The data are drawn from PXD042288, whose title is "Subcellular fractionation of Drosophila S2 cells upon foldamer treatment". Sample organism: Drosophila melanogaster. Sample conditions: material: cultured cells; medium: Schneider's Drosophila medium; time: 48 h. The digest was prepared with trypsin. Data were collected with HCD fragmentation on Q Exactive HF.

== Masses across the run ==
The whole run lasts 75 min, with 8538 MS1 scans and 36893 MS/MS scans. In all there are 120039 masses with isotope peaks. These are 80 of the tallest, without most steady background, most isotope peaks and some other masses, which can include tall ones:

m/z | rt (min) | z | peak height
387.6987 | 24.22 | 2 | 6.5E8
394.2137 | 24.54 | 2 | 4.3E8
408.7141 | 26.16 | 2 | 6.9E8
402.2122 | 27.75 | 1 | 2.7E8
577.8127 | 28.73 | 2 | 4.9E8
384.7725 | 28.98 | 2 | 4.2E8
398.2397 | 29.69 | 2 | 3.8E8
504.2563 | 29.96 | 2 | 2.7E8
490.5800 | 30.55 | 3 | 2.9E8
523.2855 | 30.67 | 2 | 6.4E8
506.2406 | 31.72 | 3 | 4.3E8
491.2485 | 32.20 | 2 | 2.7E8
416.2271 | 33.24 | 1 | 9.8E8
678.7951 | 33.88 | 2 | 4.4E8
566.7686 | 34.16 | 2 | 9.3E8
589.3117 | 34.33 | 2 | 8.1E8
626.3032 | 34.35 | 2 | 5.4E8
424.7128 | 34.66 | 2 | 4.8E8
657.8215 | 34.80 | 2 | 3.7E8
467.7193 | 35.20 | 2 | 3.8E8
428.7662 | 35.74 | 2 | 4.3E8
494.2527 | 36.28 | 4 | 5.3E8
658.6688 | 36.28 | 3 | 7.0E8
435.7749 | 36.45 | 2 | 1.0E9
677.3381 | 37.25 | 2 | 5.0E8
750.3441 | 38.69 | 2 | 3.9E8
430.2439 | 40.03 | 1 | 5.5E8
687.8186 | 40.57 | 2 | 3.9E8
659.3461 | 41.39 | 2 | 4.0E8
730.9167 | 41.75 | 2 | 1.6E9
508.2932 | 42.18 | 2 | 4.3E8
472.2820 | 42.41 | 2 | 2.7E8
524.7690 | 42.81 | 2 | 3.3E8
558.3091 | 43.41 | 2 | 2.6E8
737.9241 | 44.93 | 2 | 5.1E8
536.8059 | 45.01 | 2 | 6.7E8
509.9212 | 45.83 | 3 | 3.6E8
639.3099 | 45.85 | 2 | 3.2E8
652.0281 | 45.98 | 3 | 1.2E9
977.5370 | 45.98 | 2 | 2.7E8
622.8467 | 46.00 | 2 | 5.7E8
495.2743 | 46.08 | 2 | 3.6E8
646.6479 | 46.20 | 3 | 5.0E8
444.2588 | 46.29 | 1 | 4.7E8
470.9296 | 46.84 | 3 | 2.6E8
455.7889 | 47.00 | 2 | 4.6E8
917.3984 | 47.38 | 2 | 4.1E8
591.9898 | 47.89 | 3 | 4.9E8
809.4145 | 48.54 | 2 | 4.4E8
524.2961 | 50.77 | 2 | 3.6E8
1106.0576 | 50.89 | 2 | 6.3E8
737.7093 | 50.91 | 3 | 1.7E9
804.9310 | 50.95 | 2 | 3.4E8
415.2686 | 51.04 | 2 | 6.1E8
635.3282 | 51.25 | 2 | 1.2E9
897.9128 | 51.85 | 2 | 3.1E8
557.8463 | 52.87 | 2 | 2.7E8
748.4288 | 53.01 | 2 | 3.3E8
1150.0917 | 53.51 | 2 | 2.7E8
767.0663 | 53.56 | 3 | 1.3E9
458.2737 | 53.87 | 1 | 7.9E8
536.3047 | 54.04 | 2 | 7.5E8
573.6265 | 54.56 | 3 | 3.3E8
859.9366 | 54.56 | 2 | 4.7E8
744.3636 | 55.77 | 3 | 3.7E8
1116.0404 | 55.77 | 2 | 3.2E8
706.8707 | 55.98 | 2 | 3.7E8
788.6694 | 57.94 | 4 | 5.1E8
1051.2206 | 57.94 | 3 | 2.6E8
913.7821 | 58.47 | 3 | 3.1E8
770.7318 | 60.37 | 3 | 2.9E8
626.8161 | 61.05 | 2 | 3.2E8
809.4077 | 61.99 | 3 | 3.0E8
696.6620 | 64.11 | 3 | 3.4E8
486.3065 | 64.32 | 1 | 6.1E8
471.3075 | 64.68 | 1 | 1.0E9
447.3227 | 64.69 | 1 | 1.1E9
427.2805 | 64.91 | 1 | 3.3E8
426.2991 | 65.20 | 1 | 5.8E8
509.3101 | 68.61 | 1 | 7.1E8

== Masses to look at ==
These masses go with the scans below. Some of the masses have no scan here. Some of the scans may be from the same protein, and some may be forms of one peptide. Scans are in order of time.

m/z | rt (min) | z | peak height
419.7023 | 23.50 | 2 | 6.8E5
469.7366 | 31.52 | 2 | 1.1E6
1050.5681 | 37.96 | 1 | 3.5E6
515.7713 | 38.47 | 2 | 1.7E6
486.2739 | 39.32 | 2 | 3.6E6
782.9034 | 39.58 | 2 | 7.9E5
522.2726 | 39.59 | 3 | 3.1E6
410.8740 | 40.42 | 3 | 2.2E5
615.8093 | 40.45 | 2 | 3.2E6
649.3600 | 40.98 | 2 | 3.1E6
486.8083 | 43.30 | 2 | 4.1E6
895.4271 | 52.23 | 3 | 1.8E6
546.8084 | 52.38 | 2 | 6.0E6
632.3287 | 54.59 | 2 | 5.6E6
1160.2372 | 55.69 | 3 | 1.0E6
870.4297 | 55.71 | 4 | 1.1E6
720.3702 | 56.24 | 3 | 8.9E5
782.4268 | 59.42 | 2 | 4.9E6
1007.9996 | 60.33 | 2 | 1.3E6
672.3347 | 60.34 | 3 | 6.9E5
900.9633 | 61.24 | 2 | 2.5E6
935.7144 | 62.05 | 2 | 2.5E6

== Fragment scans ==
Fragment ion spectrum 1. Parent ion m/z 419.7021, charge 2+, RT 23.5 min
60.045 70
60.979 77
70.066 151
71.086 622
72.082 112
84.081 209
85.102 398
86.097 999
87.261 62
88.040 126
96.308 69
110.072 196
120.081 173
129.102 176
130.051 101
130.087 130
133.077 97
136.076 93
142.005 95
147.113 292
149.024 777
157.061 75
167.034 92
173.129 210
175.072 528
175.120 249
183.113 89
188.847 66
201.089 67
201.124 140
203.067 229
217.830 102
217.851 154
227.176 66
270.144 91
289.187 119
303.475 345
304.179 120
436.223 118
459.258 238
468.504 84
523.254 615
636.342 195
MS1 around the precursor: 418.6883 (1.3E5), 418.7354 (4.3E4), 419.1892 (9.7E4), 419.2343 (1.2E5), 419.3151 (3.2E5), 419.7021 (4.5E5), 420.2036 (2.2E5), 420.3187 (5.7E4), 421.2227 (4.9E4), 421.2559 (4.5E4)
Putative peptide: DSLSM[+15.9949]AAK (0.90)
Source protein: Phosphoribosylformylglycinamidine synthase (Pfas, P35421)
Ions assigned: [(60.05, "imm(S)"), (84.08, "imm(K-NH3)"), (86.10, "imm(L/I)"), (88.04, "a1"), (129.10, "y1-H2O"), (130.09, "y1-NH3"), (147.11, "y1"), (175.07, "a2"), (201.12, "y2-NH3"), (203.07, "b2"), (289.19, "y3"), (436.22, "y4"), (459.26, "y5-CH4SO"), (523.25, "y5"), (636.34, "y6")]

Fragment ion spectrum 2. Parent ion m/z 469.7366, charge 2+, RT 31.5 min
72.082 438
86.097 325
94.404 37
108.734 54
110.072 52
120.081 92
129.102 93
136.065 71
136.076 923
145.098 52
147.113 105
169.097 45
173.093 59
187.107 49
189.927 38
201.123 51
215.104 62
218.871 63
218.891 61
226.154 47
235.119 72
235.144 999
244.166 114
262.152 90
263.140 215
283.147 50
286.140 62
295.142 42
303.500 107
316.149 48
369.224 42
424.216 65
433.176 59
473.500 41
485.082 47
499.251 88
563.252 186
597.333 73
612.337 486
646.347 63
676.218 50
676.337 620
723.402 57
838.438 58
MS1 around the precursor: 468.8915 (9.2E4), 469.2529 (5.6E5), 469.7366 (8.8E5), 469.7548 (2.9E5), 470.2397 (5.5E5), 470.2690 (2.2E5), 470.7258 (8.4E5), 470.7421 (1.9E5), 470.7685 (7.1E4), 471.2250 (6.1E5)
Putative peptide: YVLGDM[+15.9949]PK (0.95)
Source protein: Phosphoribosylformylglycinamidine synthase (Pfas, P35421)
Ions assigned: [(72.08, "imm(V)"), (86.10, "imm(L/I)"), (129.10, "y1-H2O"), (136.08, "imm(Y)"), (147.11, "y1"), (226.15, "y2-H2O"), (235.14, "a2"), (244.17, "y2"), (263.14, "b2"), (286.14, "internal LGD"), (433.18, "internal LGDM[+15.9949]"), (499.25, "y5-CH4SO"), (563.25, "y5"), (612.34, "y6-CH4SO"), (676.34, "y6")]

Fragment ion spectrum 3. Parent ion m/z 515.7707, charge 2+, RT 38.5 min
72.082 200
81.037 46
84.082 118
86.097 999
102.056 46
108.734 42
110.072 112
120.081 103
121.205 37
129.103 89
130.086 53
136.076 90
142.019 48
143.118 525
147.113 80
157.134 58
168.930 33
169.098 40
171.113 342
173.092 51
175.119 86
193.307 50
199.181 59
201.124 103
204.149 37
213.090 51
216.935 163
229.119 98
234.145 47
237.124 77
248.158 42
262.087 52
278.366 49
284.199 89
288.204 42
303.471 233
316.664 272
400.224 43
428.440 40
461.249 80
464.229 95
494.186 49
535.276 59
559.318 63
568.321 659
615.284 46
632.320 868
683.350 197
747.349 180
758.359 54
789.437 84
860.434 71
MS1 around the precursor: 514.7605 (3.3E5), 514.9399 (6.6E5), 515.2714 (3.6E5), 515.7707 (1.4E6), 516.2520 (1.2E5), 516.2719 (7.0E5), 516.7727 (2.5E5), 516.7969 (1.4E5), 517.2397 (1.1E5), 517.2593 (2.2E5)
Putative peptide: GLLDPAAM[+15.9949]AR (0.99)
Source protein: Phosphoribosylformylglycinamidine synthase (Pfas, P35421)
Ions assigned: [(86.10, "imm(L/I)"), (143.12, "a2"), (169.10, "internal PA"), (171.11, "b2"), (175.12, "y1"), (201.12, "internal LD-CO"), (213.09, "internal DP"), (229.12, "internal LD"), (284.20, "b3"), (316.66, "y6++"), (464.23, "y4"), (568.32, "y6-CH4SO"), (632.32, "y6"), (683.35, "y7-CH4SO"), (747.35, "y7"), (860.43, "y8")]

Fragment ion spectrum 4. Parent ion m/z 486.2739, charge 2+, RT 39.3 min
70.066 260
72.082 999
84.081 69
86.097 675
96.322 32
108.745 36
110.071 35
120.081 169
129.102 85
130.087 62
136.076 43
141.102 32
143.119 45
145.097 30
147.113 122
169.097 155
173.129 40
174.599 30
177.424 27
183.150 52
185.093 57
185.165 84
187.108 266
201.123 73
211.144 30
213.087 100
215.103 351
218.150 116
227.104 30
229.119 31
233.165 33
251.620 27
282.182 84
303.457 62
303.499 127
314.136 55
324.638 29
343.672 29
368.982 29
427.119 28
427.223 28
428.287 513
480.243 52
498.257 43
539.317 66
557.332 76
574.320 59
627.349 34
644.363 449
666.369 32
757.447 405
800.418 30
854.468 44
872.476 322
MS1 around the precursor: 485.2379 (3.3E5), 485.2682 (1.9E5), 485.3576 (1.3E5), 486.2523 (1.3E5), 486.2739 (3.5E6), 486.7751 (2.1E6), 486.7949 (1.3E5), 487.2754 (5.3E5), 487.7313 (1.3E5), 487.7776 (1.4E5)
Putative peptide: VDLSEPLAK (0.99)
Source protein: Phosphoribosylformylglycinamidine synthase (Pfas, P35421)
Ions assigned: [(70.07, "imm(P)"), (72.08, "imm(V)"), (84.08, "imm(K-NH3)"), (86.10, "imm(L/I)"), (129.10, "y1-H2O"), (130.09, "y1-NH3"), (147.11, "y1"), (183.15, "internal PL-CO"), (187.11, "a2"), (201.12, "y2-NH3"), (211.14, "internal PL"), (215.10, "b2"), (218.15, "y2"), (227.10, "internal EP"), (229.12, "internal DL"), (282.18, "internal PLA"), (314.14, "internal SEP"), (428.29, "y4"), (539.32, "y5-H2O"), (557.33, "y5"), (644.36, "y6"), (757.45, "y7"), (854.47, "y8-H2O"), (872.48, "y8")]

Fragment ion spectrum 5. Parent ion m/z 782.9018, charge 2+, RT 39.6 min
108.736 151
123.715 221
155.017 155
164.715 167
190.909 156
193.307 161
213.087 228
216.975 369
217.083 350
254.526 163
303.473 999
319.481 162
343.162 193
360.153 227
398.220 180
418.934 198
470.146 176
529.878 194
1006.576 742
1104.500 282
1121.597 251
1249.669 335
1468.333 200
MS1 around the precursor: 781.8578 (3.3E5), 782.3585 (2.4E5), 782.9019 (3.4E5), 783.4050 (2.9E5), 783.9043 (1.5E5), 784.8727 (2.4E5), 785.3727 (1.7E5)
Putative peptide: SEVGADPDVALLHNK (0.90)
Source protein: Phosphoribosylformylglycinamidine synthase (Pfas, P35421)
Ions assigned: [(217.08, "b2"), (343.16, "internal VGAD"), (398.22, "y3"), (1006.58, "y9"), (1121.60, "y10"), (1249.67, "y12")]

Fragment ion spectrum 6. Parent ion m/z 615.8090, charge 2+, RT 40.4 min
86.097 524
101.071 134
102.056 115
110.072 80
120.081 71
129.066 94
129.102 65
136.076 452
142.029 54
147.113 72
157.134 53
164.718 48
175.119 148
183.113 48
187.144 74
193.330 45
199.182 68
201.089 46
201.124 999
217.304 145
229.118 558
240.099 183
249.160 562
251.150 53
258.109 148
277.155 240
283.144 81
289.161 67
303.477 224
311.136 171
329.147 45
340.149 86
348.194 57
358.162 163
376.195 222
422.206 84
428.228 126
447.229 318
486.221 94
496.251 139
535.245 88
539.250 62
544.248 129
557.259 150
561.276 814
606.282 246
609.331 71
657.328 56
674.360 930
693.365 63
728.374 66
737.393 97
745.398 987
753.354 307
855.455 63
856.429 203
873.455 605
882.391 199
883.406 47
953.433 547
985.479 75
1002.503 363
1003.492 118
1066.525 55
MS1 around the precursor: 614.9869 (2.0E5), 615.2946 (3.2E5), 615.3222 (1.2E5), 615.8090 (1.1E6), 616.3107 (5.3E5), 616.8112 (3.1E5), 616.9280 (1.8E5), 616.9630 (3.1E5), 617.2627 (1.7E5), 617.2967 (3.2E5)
Putative peptide: DLEQALNASNR (0.99)
Source protein: Phosphoribosylformylglycinamidine synthase (Pfas, P35421)
Ions assigned: [(86.10, "imm(L/I)"), (101.07, "imm(Q)"), (102.06, "imm(E)"), (175.12, "y1"), (201.12, "a2"), (229.12, "b2"), (240.10, "internal EQ-H2O"), (258.11, "internal EQ"), (289.16, "y2"), (311.14, "internal EQA-H2O"), (329.15, "internal EQA"), (340.15, "b3-H2O"), (358.16, "b3"), (376.20, "y3"), (428.23, "y8-H2O++"), (447.23, "y4"), (486.22, "b4"), (539.25, "b5-H2O"), (544.25, "y5-NH3"), (557.26, "b5"), (561.28, "y5"), (657.33, "y6-NH3"), (674.36, "y6"), (728.37, "y7-NH3"), (745.40, "y7"), (856.43, "y8-NH3"), (873.46, "y8"), (985.48, "y9-NH3"), (1002.50, "y9")]
Probable co-eluting peptide: YLAEFATGSDR (2+, m/z 615.29): b2 277.16, b3 348.19, y5 535.25, y6 606.28, y7 753.35, y8 882.39, y9 953.43, y10 1066.53

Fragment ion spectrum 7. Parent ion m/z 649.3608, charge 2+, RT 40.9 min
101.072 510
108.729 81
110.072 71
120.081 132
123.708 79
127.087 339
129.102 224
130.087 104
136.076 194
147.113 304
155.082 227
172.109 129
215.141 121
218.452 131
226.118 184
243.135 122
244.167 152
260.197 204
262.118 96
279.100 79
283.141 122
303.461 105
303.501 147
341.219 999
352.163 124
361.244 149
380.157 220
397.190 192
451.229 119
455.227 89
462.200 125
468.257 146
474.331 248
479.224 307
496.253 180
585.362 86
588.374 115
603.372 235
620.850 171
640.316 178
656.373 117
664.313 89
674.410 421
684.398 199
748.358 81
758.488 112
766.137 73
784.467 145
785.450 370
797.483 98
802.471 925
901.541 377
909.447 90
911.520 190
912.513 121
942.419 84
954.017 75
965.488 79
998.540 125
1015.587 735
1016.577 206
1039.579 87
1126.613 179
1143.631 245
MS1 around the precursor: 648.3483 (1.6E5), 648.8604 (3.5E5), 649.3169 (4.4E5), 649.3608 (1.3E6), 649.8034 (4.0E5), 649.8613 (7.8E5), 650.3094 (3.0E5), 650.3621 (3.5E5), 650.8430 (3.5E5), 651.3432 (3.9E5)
Putative peptide: GPQNVQAELTLK (0.99)
Source protein: Phosphoribosylformylglycinamidine synthase (Pfas, P35421)
Ions assigned: [(101.07, "imm(Q)"), (127.09, "a2"), (129.10, "y1-H2O"), (130.09, "y1-NH3"), (147.11, "y1"), (155.08, "b2"), (215.14, "internal LT"), (226.12, "internal PQ"), (243.14, "internal EL"), (260.20, "y2"), (283.14, "b3"), (361.24, "y3"), (380.16, "b4-NH3"), (468.26, "a5"), (474.33, "y4"), (479.22, "b5-NH3"), (496.25, "b5"), (585.36, "y5-H2O"), (603.37, "y5"), (620.85, "y11++"), (674.41, "y6"), (784.47, "y7-H2O"), (785.45, "y7-NH3"), (802.47, "y7"), (901.54, "y8"), (1015.59, "y9"), (1126.61, "y10-NH3"), (1143.63, "y10")]

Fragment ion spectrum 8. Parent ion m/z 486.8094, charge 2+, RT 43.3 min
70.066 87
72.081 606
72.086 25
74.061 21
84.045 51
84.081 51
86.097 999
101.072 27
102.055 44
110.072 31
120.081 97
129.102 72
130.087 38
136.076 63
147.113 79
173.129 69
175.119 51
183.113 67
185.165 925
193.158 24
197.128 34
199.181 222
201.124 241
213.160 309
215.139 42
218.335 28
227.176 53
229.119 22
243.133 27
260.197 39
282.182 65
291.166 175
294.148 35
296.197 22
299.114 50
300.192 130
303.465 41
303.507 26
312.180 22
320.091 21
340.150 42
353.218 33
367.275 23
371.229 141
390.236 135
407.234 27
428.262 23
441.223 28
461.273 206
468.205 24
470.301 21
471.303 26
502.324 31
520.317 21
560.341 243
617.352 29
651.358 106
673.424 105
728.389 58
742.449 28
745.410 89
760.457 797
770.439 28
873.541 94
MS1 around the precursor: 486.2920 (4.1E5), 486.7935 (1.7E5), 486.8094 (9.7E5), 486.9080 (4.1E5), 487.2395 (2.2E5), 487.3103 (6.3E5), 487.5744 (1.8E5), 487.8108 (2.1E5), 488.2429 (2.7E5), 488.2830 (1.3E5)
Putative peptide: VLSLVAVGSK (0.99)
Source protein: Phosphoribosylformylglycinamidine synthase (Pfas, P35421)
Ions assigned: [(72.08, "imm(V)"), (84.08, "imm(K-NH3)"), (86.10, "imm(L/I)"), (129.10, "y1-H2O"), (130.09, "y1-NH3"), (147.11, "y1"), (173.13, "internal LS-CO"), (183.11, "internal LS-H2O"), (185.17, "a2"), (201.12, "internal LS"), (213.16, "b2"), (282.18, "b3-H2O"), (291.17, "y3"), (300.19, "b3"), (371.23, "internal SLVA"), (390.24, "y4"), (461.27, "y5"), (560.34, "y6"), (673.42, "y7"), (742.45, "y8-H2O"), (760.46, "y8"), (873.54, "y9")]

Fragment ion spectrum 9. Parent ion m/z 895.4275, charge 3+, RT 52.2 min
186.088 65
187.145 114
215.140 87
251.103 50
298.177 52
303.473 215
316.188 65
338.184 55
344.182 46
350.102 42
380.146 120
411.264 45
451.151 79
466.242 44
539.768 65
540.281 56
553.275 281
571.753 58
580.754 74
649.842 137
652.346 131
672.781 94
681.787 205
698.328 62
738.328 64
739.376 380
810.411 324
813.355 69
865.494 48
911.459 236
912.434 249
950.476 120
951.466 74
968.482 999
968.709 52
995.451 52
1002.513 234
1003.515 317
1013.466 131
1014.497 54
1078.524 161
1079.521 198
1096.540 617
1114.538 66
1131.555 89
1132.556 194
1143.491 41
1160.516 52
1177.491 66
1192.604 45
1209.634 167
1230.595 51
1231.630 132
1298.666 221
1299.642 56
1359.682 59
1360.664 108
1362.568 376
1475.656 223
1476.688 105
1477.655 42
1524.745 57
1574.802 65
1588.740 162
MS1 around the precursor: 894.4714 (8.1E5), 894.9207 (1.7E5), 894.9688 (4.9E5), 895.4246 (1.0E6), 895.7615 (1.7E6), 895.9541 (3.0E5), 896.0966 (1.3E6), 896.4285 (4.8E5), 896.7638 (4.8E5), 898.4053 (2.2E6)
Putative peptide: ANFEVHDVTM[+15.9949]SDLLQGTASVSQYR (0.99)
Source protein: Phosphoribosylformylglycinamidine synthase (Pfas, P35421)
Ions assigned: [(186.09, "b2"), (338.18, "y2"), (350.10, "internal M[+15.9949]SD"), (451.15, "internal TM[+15.9949]SD"), (466.24, "y3"), (539.77, "y10-H2O++"), (553.28, "y4"), (571.75, "b10-H2O++"), (580.75, "b10++"), (652.35, "y5"), (672.78, "b12-H2O++"), (681.79, "b12++"), (698.33, "b6"), (738.33, "b13++"), (739.38, "y6"), (810.41, "y7"), (813.36, "b7"), (911.46, "y8"), (912.43, "b8"), (950.48, "y9-H2O"), (951.47, "y9-NH3"), (968.48, "y9"), (995.45, "b9-H2O"), (1013.47, "b9"), (1078.52, "y10-H2O"), (1079.52, "y10-NH3"), (1096.54, "y10"), (1143.49, "b10-NH3"), (1160.52, "b10"), (1192.60, "y11-NH3"), (1209.63, "y11"), (1362.57, "b12"), (1475.66, "b13"), (1524.75, "b14-CH4SO"), (1588.74, "b14")]

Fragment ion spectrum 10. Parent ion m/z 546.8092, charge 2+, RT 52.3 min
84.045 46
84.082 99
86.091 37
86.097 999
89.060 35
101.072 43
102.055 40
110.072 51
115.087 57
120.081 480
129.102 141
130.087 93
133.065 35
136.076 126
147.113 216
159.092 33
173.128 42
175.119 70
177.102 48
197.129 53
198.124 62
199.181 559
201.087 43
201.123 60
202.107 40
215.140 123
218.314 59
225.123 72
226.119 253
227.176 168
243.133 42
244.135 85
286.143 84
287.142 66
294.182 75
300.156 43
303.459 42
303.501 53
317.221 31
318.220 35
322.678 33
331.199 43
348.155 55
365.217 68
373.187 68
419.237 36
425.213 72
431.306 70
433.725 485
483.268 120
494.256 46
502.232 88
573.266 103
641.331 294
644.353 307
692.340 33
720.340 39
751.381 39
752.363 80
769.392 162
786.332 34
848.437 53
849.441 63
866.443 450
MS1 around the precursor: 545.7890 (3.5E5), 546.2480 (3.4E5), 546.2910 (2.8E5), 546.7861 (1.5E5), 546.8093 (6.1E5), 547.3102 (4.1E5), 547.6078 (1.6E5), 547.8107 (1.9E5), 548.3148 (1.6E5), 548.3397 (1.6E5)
Putative peptide: LLPQFEAFK (0.99)
Source protein: Phosphoribosylformylglycinamidine synthase (Pfas, P35421)
Ions assigned: [(84.05, "imm(E-H2O)"), (84.08, "imm(K-NH3)"), (86.10, "imm(L/I)"), (101.07, "imm(Q)"), (102.06, "imm(E)"), (120.08, "imm(F)"), (129.10, "y1-H2O"), (130.09, "y1-NH3"), (147.11, "y1"), (198.12, "internal PQ-CO"), (199.18, "a2"), (201.09, "internal EA"), (226.12, "internal PQ"), (227.18, "b2"), (294.18, "y2"), (348.16, "internal FEA"), (365.22, "y3"), (373.19, "internal PQF"), (425.21, "y7-NH3++"), (433.73, "y7++"), (502.23, "internal PQFE"), (573.27, "internal PQFEA"), (641.33, "y5"), (720.34, "internal PQFEAF"), (751.38, "y6-H2O"), (752.36, "y6-NH3"), (769.39, "y6"), (848.44, "y7-H2O"), (866.44, "y7")]

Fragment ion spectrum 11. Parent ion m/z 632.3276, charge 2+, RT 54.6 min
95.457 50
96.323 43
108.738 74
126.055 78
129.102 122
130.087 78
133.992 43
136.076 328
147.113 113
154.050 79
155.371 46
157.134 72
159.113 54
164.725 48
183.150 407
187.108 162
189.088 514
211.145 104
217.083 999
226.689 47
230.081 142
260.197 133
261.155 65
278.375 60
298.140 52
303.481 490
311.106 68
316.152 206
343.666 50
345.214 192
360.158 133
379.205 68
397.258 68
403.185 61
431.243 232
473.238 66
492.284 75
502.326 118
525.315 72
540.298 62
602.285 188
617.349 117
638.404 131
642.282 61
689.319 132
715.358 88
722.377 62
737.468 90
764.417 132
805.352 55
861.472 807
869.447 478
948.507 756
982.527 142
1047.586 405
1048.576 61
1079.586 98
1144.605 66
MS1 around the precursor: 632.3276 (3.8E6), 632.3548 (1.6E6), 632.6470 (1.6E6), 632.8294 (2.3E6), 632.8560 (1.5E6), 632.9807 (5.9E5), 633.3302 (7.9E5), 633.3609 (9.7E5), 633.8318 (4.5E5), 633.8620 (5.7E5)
Putative peptide: SEVSPFDLELK (0.99)
Source protein: Phosphoribosylformylglycinamidine synthase (Pfas, P35421)
Ions assigned: [(129.10, "y1-H2O"), (130.09, "y1-NH3"), (147.11, "y1"), (159.11, "internal VS-CO"), (187.11, "internal VS"), (189.09, "a2"), (217.08, "b2"), (260.20, "y2"), (298.14, "b3-H2O"), (316.15, "b3"), (360.16, "internal PFD"), (403.19, "b4"), (431.24, "y7++"), (473.24, "internal PFDL"), (502.33, "y4"), (602.29, "internal PFDLE"), (617.35, "y5"), (764.42, "y6"), (861.47, "y7"), (948.51, "y8"), (1047.59, "y9")]
Probable co-eluting peptide: IAPIFETFPTK (2+, m/z 632.35): y3 345.21, y4 492.28, y6 722.38, y7 869.45, y8 982.53, y9 1079.59

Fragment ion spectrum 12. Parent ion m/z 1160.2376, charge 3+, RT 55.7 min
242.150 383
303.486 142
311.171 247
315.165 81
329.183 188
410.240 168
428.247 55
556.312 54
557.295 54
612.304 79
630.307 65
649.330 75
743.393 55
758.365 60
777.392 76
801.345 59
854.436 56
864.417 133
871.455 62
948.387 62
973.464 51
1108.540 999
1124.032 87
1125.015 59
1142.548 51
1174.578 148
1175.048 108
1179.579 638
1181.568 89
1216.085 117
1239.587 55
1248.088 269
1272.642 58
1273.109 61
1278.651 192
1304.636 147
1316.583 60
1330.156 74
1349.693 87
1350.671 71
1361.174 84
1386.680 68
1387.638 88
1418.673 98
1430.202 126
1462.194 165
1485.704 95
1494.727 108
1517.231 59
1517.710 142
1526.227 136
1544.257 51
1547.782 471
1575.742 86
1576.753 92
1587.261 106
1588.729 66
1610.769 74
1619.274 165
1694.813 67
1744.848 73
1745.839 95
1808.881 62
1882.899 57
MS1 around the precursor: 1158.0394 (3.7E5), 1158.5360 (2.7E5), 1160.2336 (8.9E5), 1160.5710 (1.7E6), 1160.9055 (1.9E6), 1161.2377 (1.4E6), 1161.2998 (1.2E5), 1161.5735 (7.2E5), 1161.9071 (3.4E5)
Putative peptide: LQSVQSDLIFTAETHNM[+15.9949]PTAVAPFSGATTGTGGR (0.99)
Source protein: Phosphoribosylformylglycinamidine synthase (Pfas, P35421)
Ions assigned: [(242.15, "b2"), (311.17, "b3-H2O"), (315.17, "internal QSV"), (329.18, "b3"), (410.24, "b4-H2O"), (428.25, "b4"), (556.31, "b5"), (649.33, "y7"), (758.37, "b7"), (777.39, "y9"), (854.44, "b8-NH3"), (864.42, "y10"), (871.46, "b8"), (973.46, "y20++"), (1108.54, "y12"), (1124.03, "y23++"), (1179.58, "y13"), (1216.09, "y25-CH4SO++"), (1239.59, "y25-NH3++"), (1248.09, "y25++"), (1278.65, "y14"), (1304.64, "y26++"), (1349.69, "y15"), (1361.17, "y27++"), (1386.68, "y28-CH4SO++"), (1418.67, "y28++"), (1430.20, "y29-CH4SO++"), (1462.19, "y29++"), (1517.23, "y30-H2O++"), (1517.71, "y30-NH3++"), (1526.23, "y30++"), (1547.78, "y17"), (1575.74, "y31++"), (1587.26, "b31-NH3++"), (1610.77, "y32-NH3++"), (1619.27, "y32++"), (1694.81, "y18"), (1808.88, "y19")]

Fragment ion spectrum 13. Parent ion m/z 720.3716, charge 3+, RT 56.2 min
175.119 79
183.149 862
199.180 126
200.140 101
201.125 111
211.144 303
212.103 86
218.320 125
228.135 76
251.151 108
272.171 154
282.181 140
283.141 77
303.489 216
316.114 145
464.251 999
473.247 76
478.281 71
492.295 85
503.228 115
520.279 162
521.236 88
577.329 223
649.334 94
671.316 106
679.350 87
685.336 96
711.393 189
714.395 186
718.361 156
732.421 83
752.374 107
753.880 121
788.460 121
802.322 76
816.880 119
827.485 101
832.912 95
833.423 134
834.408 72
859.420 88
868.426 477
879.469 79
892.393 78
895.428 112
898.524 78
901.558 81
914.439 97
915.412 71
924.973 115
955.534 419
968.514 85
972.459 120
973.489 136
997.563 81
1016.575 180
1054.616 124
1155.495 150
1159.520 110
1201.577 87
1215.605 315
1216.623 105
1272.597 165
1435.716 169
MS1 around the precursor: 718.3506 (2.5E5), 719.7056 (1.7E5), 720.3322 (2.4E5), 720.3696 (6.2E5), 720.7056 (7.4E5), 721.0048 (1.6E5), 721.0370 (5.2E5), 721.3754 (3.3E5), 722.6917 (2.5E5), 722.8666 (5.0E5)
Putative peptide: GGVPIAGTAGYC[+58.0055]VGALHIPGYK (0.90)
Source protein: Phosphoribosylformylglycinamidine synthase (Pfas, P35421)
Ions assigned: [(228.14, "internal VGA"), (282.18, "internal PIA"), (464.25, "y4"), (478.28, "y9++"), (577.33, "y5"), (649.33, "y19+++"), (714.40, "y6"), (718.36, "y13++"), (753.88, "y14++"), (827.49, "y7"), (832.91, "y16++"), (859.42, "y17-H2O++"), (868.43, "y17++"), (898.52, "y8"), (924.97, "y18++"), (955.53, "y9"), (973.49, "y19++"), (1054.62, "y10"), (1215.61, "y11"), (1435.72, "y13")]

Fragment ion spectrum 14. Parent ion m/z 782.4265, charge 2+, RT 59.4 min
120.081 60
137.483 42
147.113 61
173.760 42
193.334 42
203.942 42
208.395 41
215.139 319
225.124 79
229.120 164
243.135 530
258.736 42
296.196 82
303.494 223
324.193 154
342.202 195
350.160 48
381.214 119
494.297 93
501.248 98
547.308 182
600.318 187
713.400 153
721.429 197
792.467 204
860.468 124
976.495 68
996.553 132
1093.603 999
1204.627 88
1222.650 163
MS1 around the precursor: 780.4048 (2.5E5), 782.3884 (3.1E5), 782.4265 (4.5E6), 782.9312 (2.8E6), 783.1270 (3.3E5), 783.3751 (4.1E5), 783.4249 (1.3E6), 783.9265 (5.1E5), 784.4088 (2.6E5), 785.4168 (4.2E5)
Putative peptide: ELVEPGFAGAVIFSK (0.99)
Source protein: Phosphoribosylformylglycinamidine synthase (Pfas, P35421)
Ions assigned: [(120.08, "imm(F)"), (147.11, "y1"), (215.14, "a2"), (225.12, "b2-H2O"), (229.12, "internal VE"), (243.14, "b2"), (324.19, "b3-H2O"), (342.20, "b3"), (381.21, "y3"), (494.30, "y4"), (501.25, "internal PGFAGA"), (547.31, "y11++"), (721.43, "y7"), (792.47, "y8"), (996.55, "y10"), (1093.60, "y11"), (1222.65, "y12")]

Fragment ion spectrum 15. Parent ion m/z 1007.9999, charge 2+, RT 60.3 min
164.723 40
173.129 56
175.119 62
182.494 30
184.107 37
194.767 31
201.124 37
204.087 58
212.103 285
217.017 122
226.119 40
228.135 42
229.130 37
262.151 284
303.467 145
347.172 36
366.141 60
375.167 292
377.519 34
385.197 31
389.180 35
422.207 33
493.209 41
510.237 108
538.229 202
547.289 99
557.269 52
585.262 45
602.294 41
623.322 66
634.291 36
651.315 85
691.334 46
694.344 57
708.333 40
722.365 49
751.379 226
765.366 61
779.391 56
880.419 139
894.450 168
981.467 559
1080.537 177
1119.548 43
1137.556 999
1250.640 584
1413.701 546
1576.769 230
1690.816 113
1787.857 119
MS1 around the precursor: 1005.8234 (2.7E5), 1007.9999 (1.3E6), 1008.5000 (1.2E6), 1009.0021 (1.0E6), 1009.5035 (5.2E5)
Putative peptide: AGVPNYYLGVTEGFGLDSR (0.99)
Source protein: Phosphoribosylformylglycinamidine synthase (Pfas, P35421)
Ions assigned: [(173.13, "internal VT-CO"), (175.12, "y1"), (184.11, "internal PN-CO"), (201.12, "internal VT"), (212.10, "internal PN"), (228.14, "b3"), (262.15, "y2"), (375.17, "internal PNY"), (422.21, "b5-NH3"), (538.23, "internal PNYY"), (547.29, "y5"), (585.26, "b6-NH3"), (602.29, "b6"), (651.32, "internal PNYYL"), (694.34, "y6"), (708.33, "internal PNYYLG"), (751.38, "y7"), (765.37, "b7"), (880.42, "y8"), (981.47, "y9"), (1080.54, "y10"), (1119.55, "y11-H2O"), (1137.56, "y11"), (1250.64, "y12"), (1413.70, "y13"), (1576.77, "y14"), (1690.82, "y15"), (1787.86, "y16")]

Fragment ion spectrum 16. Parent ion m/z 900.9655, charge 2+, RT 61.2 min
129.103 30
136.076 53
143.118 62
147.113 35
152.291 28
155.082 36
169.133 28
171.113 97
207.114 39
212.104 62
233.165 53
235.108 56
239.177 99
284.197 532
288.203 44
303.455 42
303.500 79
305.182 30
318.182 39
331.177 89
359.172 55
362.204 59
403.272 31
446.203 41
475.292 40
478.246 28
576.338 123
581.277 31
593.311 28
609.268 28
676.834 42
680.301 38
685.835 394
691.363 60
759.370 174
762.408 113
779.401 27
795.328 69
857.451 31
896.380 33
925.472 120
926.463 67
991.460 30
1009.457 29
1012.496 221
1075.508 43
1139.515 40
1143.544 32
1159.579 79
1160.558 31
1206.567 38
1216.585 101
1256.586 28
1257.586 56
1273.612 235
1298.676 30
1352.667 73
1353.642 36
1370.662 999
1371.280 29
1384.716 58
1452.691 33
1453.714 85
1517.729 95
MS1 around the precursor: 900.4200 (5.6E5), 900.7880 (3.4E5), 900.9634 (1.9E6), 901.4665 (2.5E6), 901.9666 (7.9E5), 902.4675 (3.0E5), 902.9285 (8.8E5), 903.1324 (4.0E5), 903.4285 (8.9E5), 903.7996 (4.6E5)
Putative peptide: GLIFPGGFSYADTLGSAK (0.99)
Source protein: Phosphoribosylformylglycinamidine synthase (Pfas, P35421)
Ions assigned: [(129.10, "y1-H2O"), (136.08, "imm(Y)"), (143.12, "a2"), (147.11, "y1"), (155.08, "internal PG"), (171.11, "b2"), (207.11, "internal FS-CO"), (212.10, "internal PGG"), (235.11, "internal FS"), (284.20, "b3"), (305.18, "y3"), (359.17, "internal FPGG"), (362.20, "y4"), (446.20, "internal PGGFS"), (475.29, "y5"), (576.34, "y6"), (609.27, "internal PGGFSY"), (676.83, "y14-H2O++"), (685.84, "y14++"), (691.36, "y7"), (759.37, "y15++"), (762.41, "y8"), (925.47, "y9"), (1012.50, "y10"), (1159.58, "y11"), (1216.59, "y12"), (1256.59, "y13-NH3"), (1273.61, "y13"), (1352.67, "y14-H2O"), (1353.64, "y14-NH3"), (1370.66, "y14"), (1517.73, "y15")]

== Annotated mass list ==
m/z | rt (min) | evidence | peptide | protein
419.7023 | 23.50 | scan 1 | DSLSM[+15.9949]AAK | Pfas
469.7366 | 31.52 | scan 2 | YVLGDM[+15.9949]PK | Pfas
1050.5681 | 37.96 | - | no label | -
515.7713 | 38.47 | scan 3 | GLLDPAAM[+15.9949]AR | Pfas
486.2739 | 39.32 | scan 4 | VDLSEPLAK | Pfas
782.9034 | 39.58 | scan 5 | SEVGADPDVALLHNK | Pfas
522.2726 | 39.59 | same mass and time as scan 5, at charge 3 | SEVGADPDVALLHNK | Pfas
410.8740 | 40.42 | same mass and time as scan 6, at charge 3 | DLEQALNASNR | Pfas
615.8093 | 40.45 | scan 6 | DLEQALNASNR | Pfas
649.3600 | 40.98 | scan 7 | GPQNVQAELTLK | Pfas
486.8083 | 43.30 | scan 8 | VLSLVAVGSK | Pfas
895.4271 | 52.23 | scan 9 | ANFEVHDVTM[+15.9949]SDLLQGTASVSQYR | Pfas
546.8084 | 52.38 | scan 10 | LLPQFEAFK | Pfas
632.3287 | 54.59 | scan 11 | SEVSPFDLELK | Pfas
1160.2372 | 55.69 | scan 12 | LQSVQSDLIFTAETHNM[+15.9949]PTAVAPFSGATTGTGGR | Pfas
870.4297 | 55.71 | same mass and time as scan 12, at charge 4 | LQSVQSDLIFTAETHNM[+15.9949]PTAVAPFSGATTGTGGR | Pfas
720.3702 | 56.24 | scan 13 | GGVPIAGTAGYC[+58.0055]VGALHIPGYK | Pfas
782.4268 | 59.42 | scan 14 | ELVEPGFAGAVIFSK | Pfas
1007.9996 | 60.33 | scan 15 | AGVPNYYLGVTEGFGLDSR | Pfas
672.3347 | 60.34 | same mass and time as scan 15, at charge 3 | AGVPNYYLGVTEGFGLDSR | Pfas
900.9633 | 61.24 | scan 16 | GLIFPGGFSYADTLGSAK | Pfas
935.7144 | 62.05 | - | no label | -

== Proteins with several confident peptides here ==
- Scans 1, 2, 3, 4, 5, 6, 7, 8, 9, 10, 11, 12, 13, 14, 15 and 16: 16 peptides of Phosphoribosylformylglycinamidine synthase (Pfas, P35421). These scans cover residues 302-335, 345-366, 535-549, 617-646, 676-685, 740-749, 812-819, 941-949, 994-1012, 1068-1079, 1108-1149, 1161-1169 and 1197-1211 of its 1354 residues.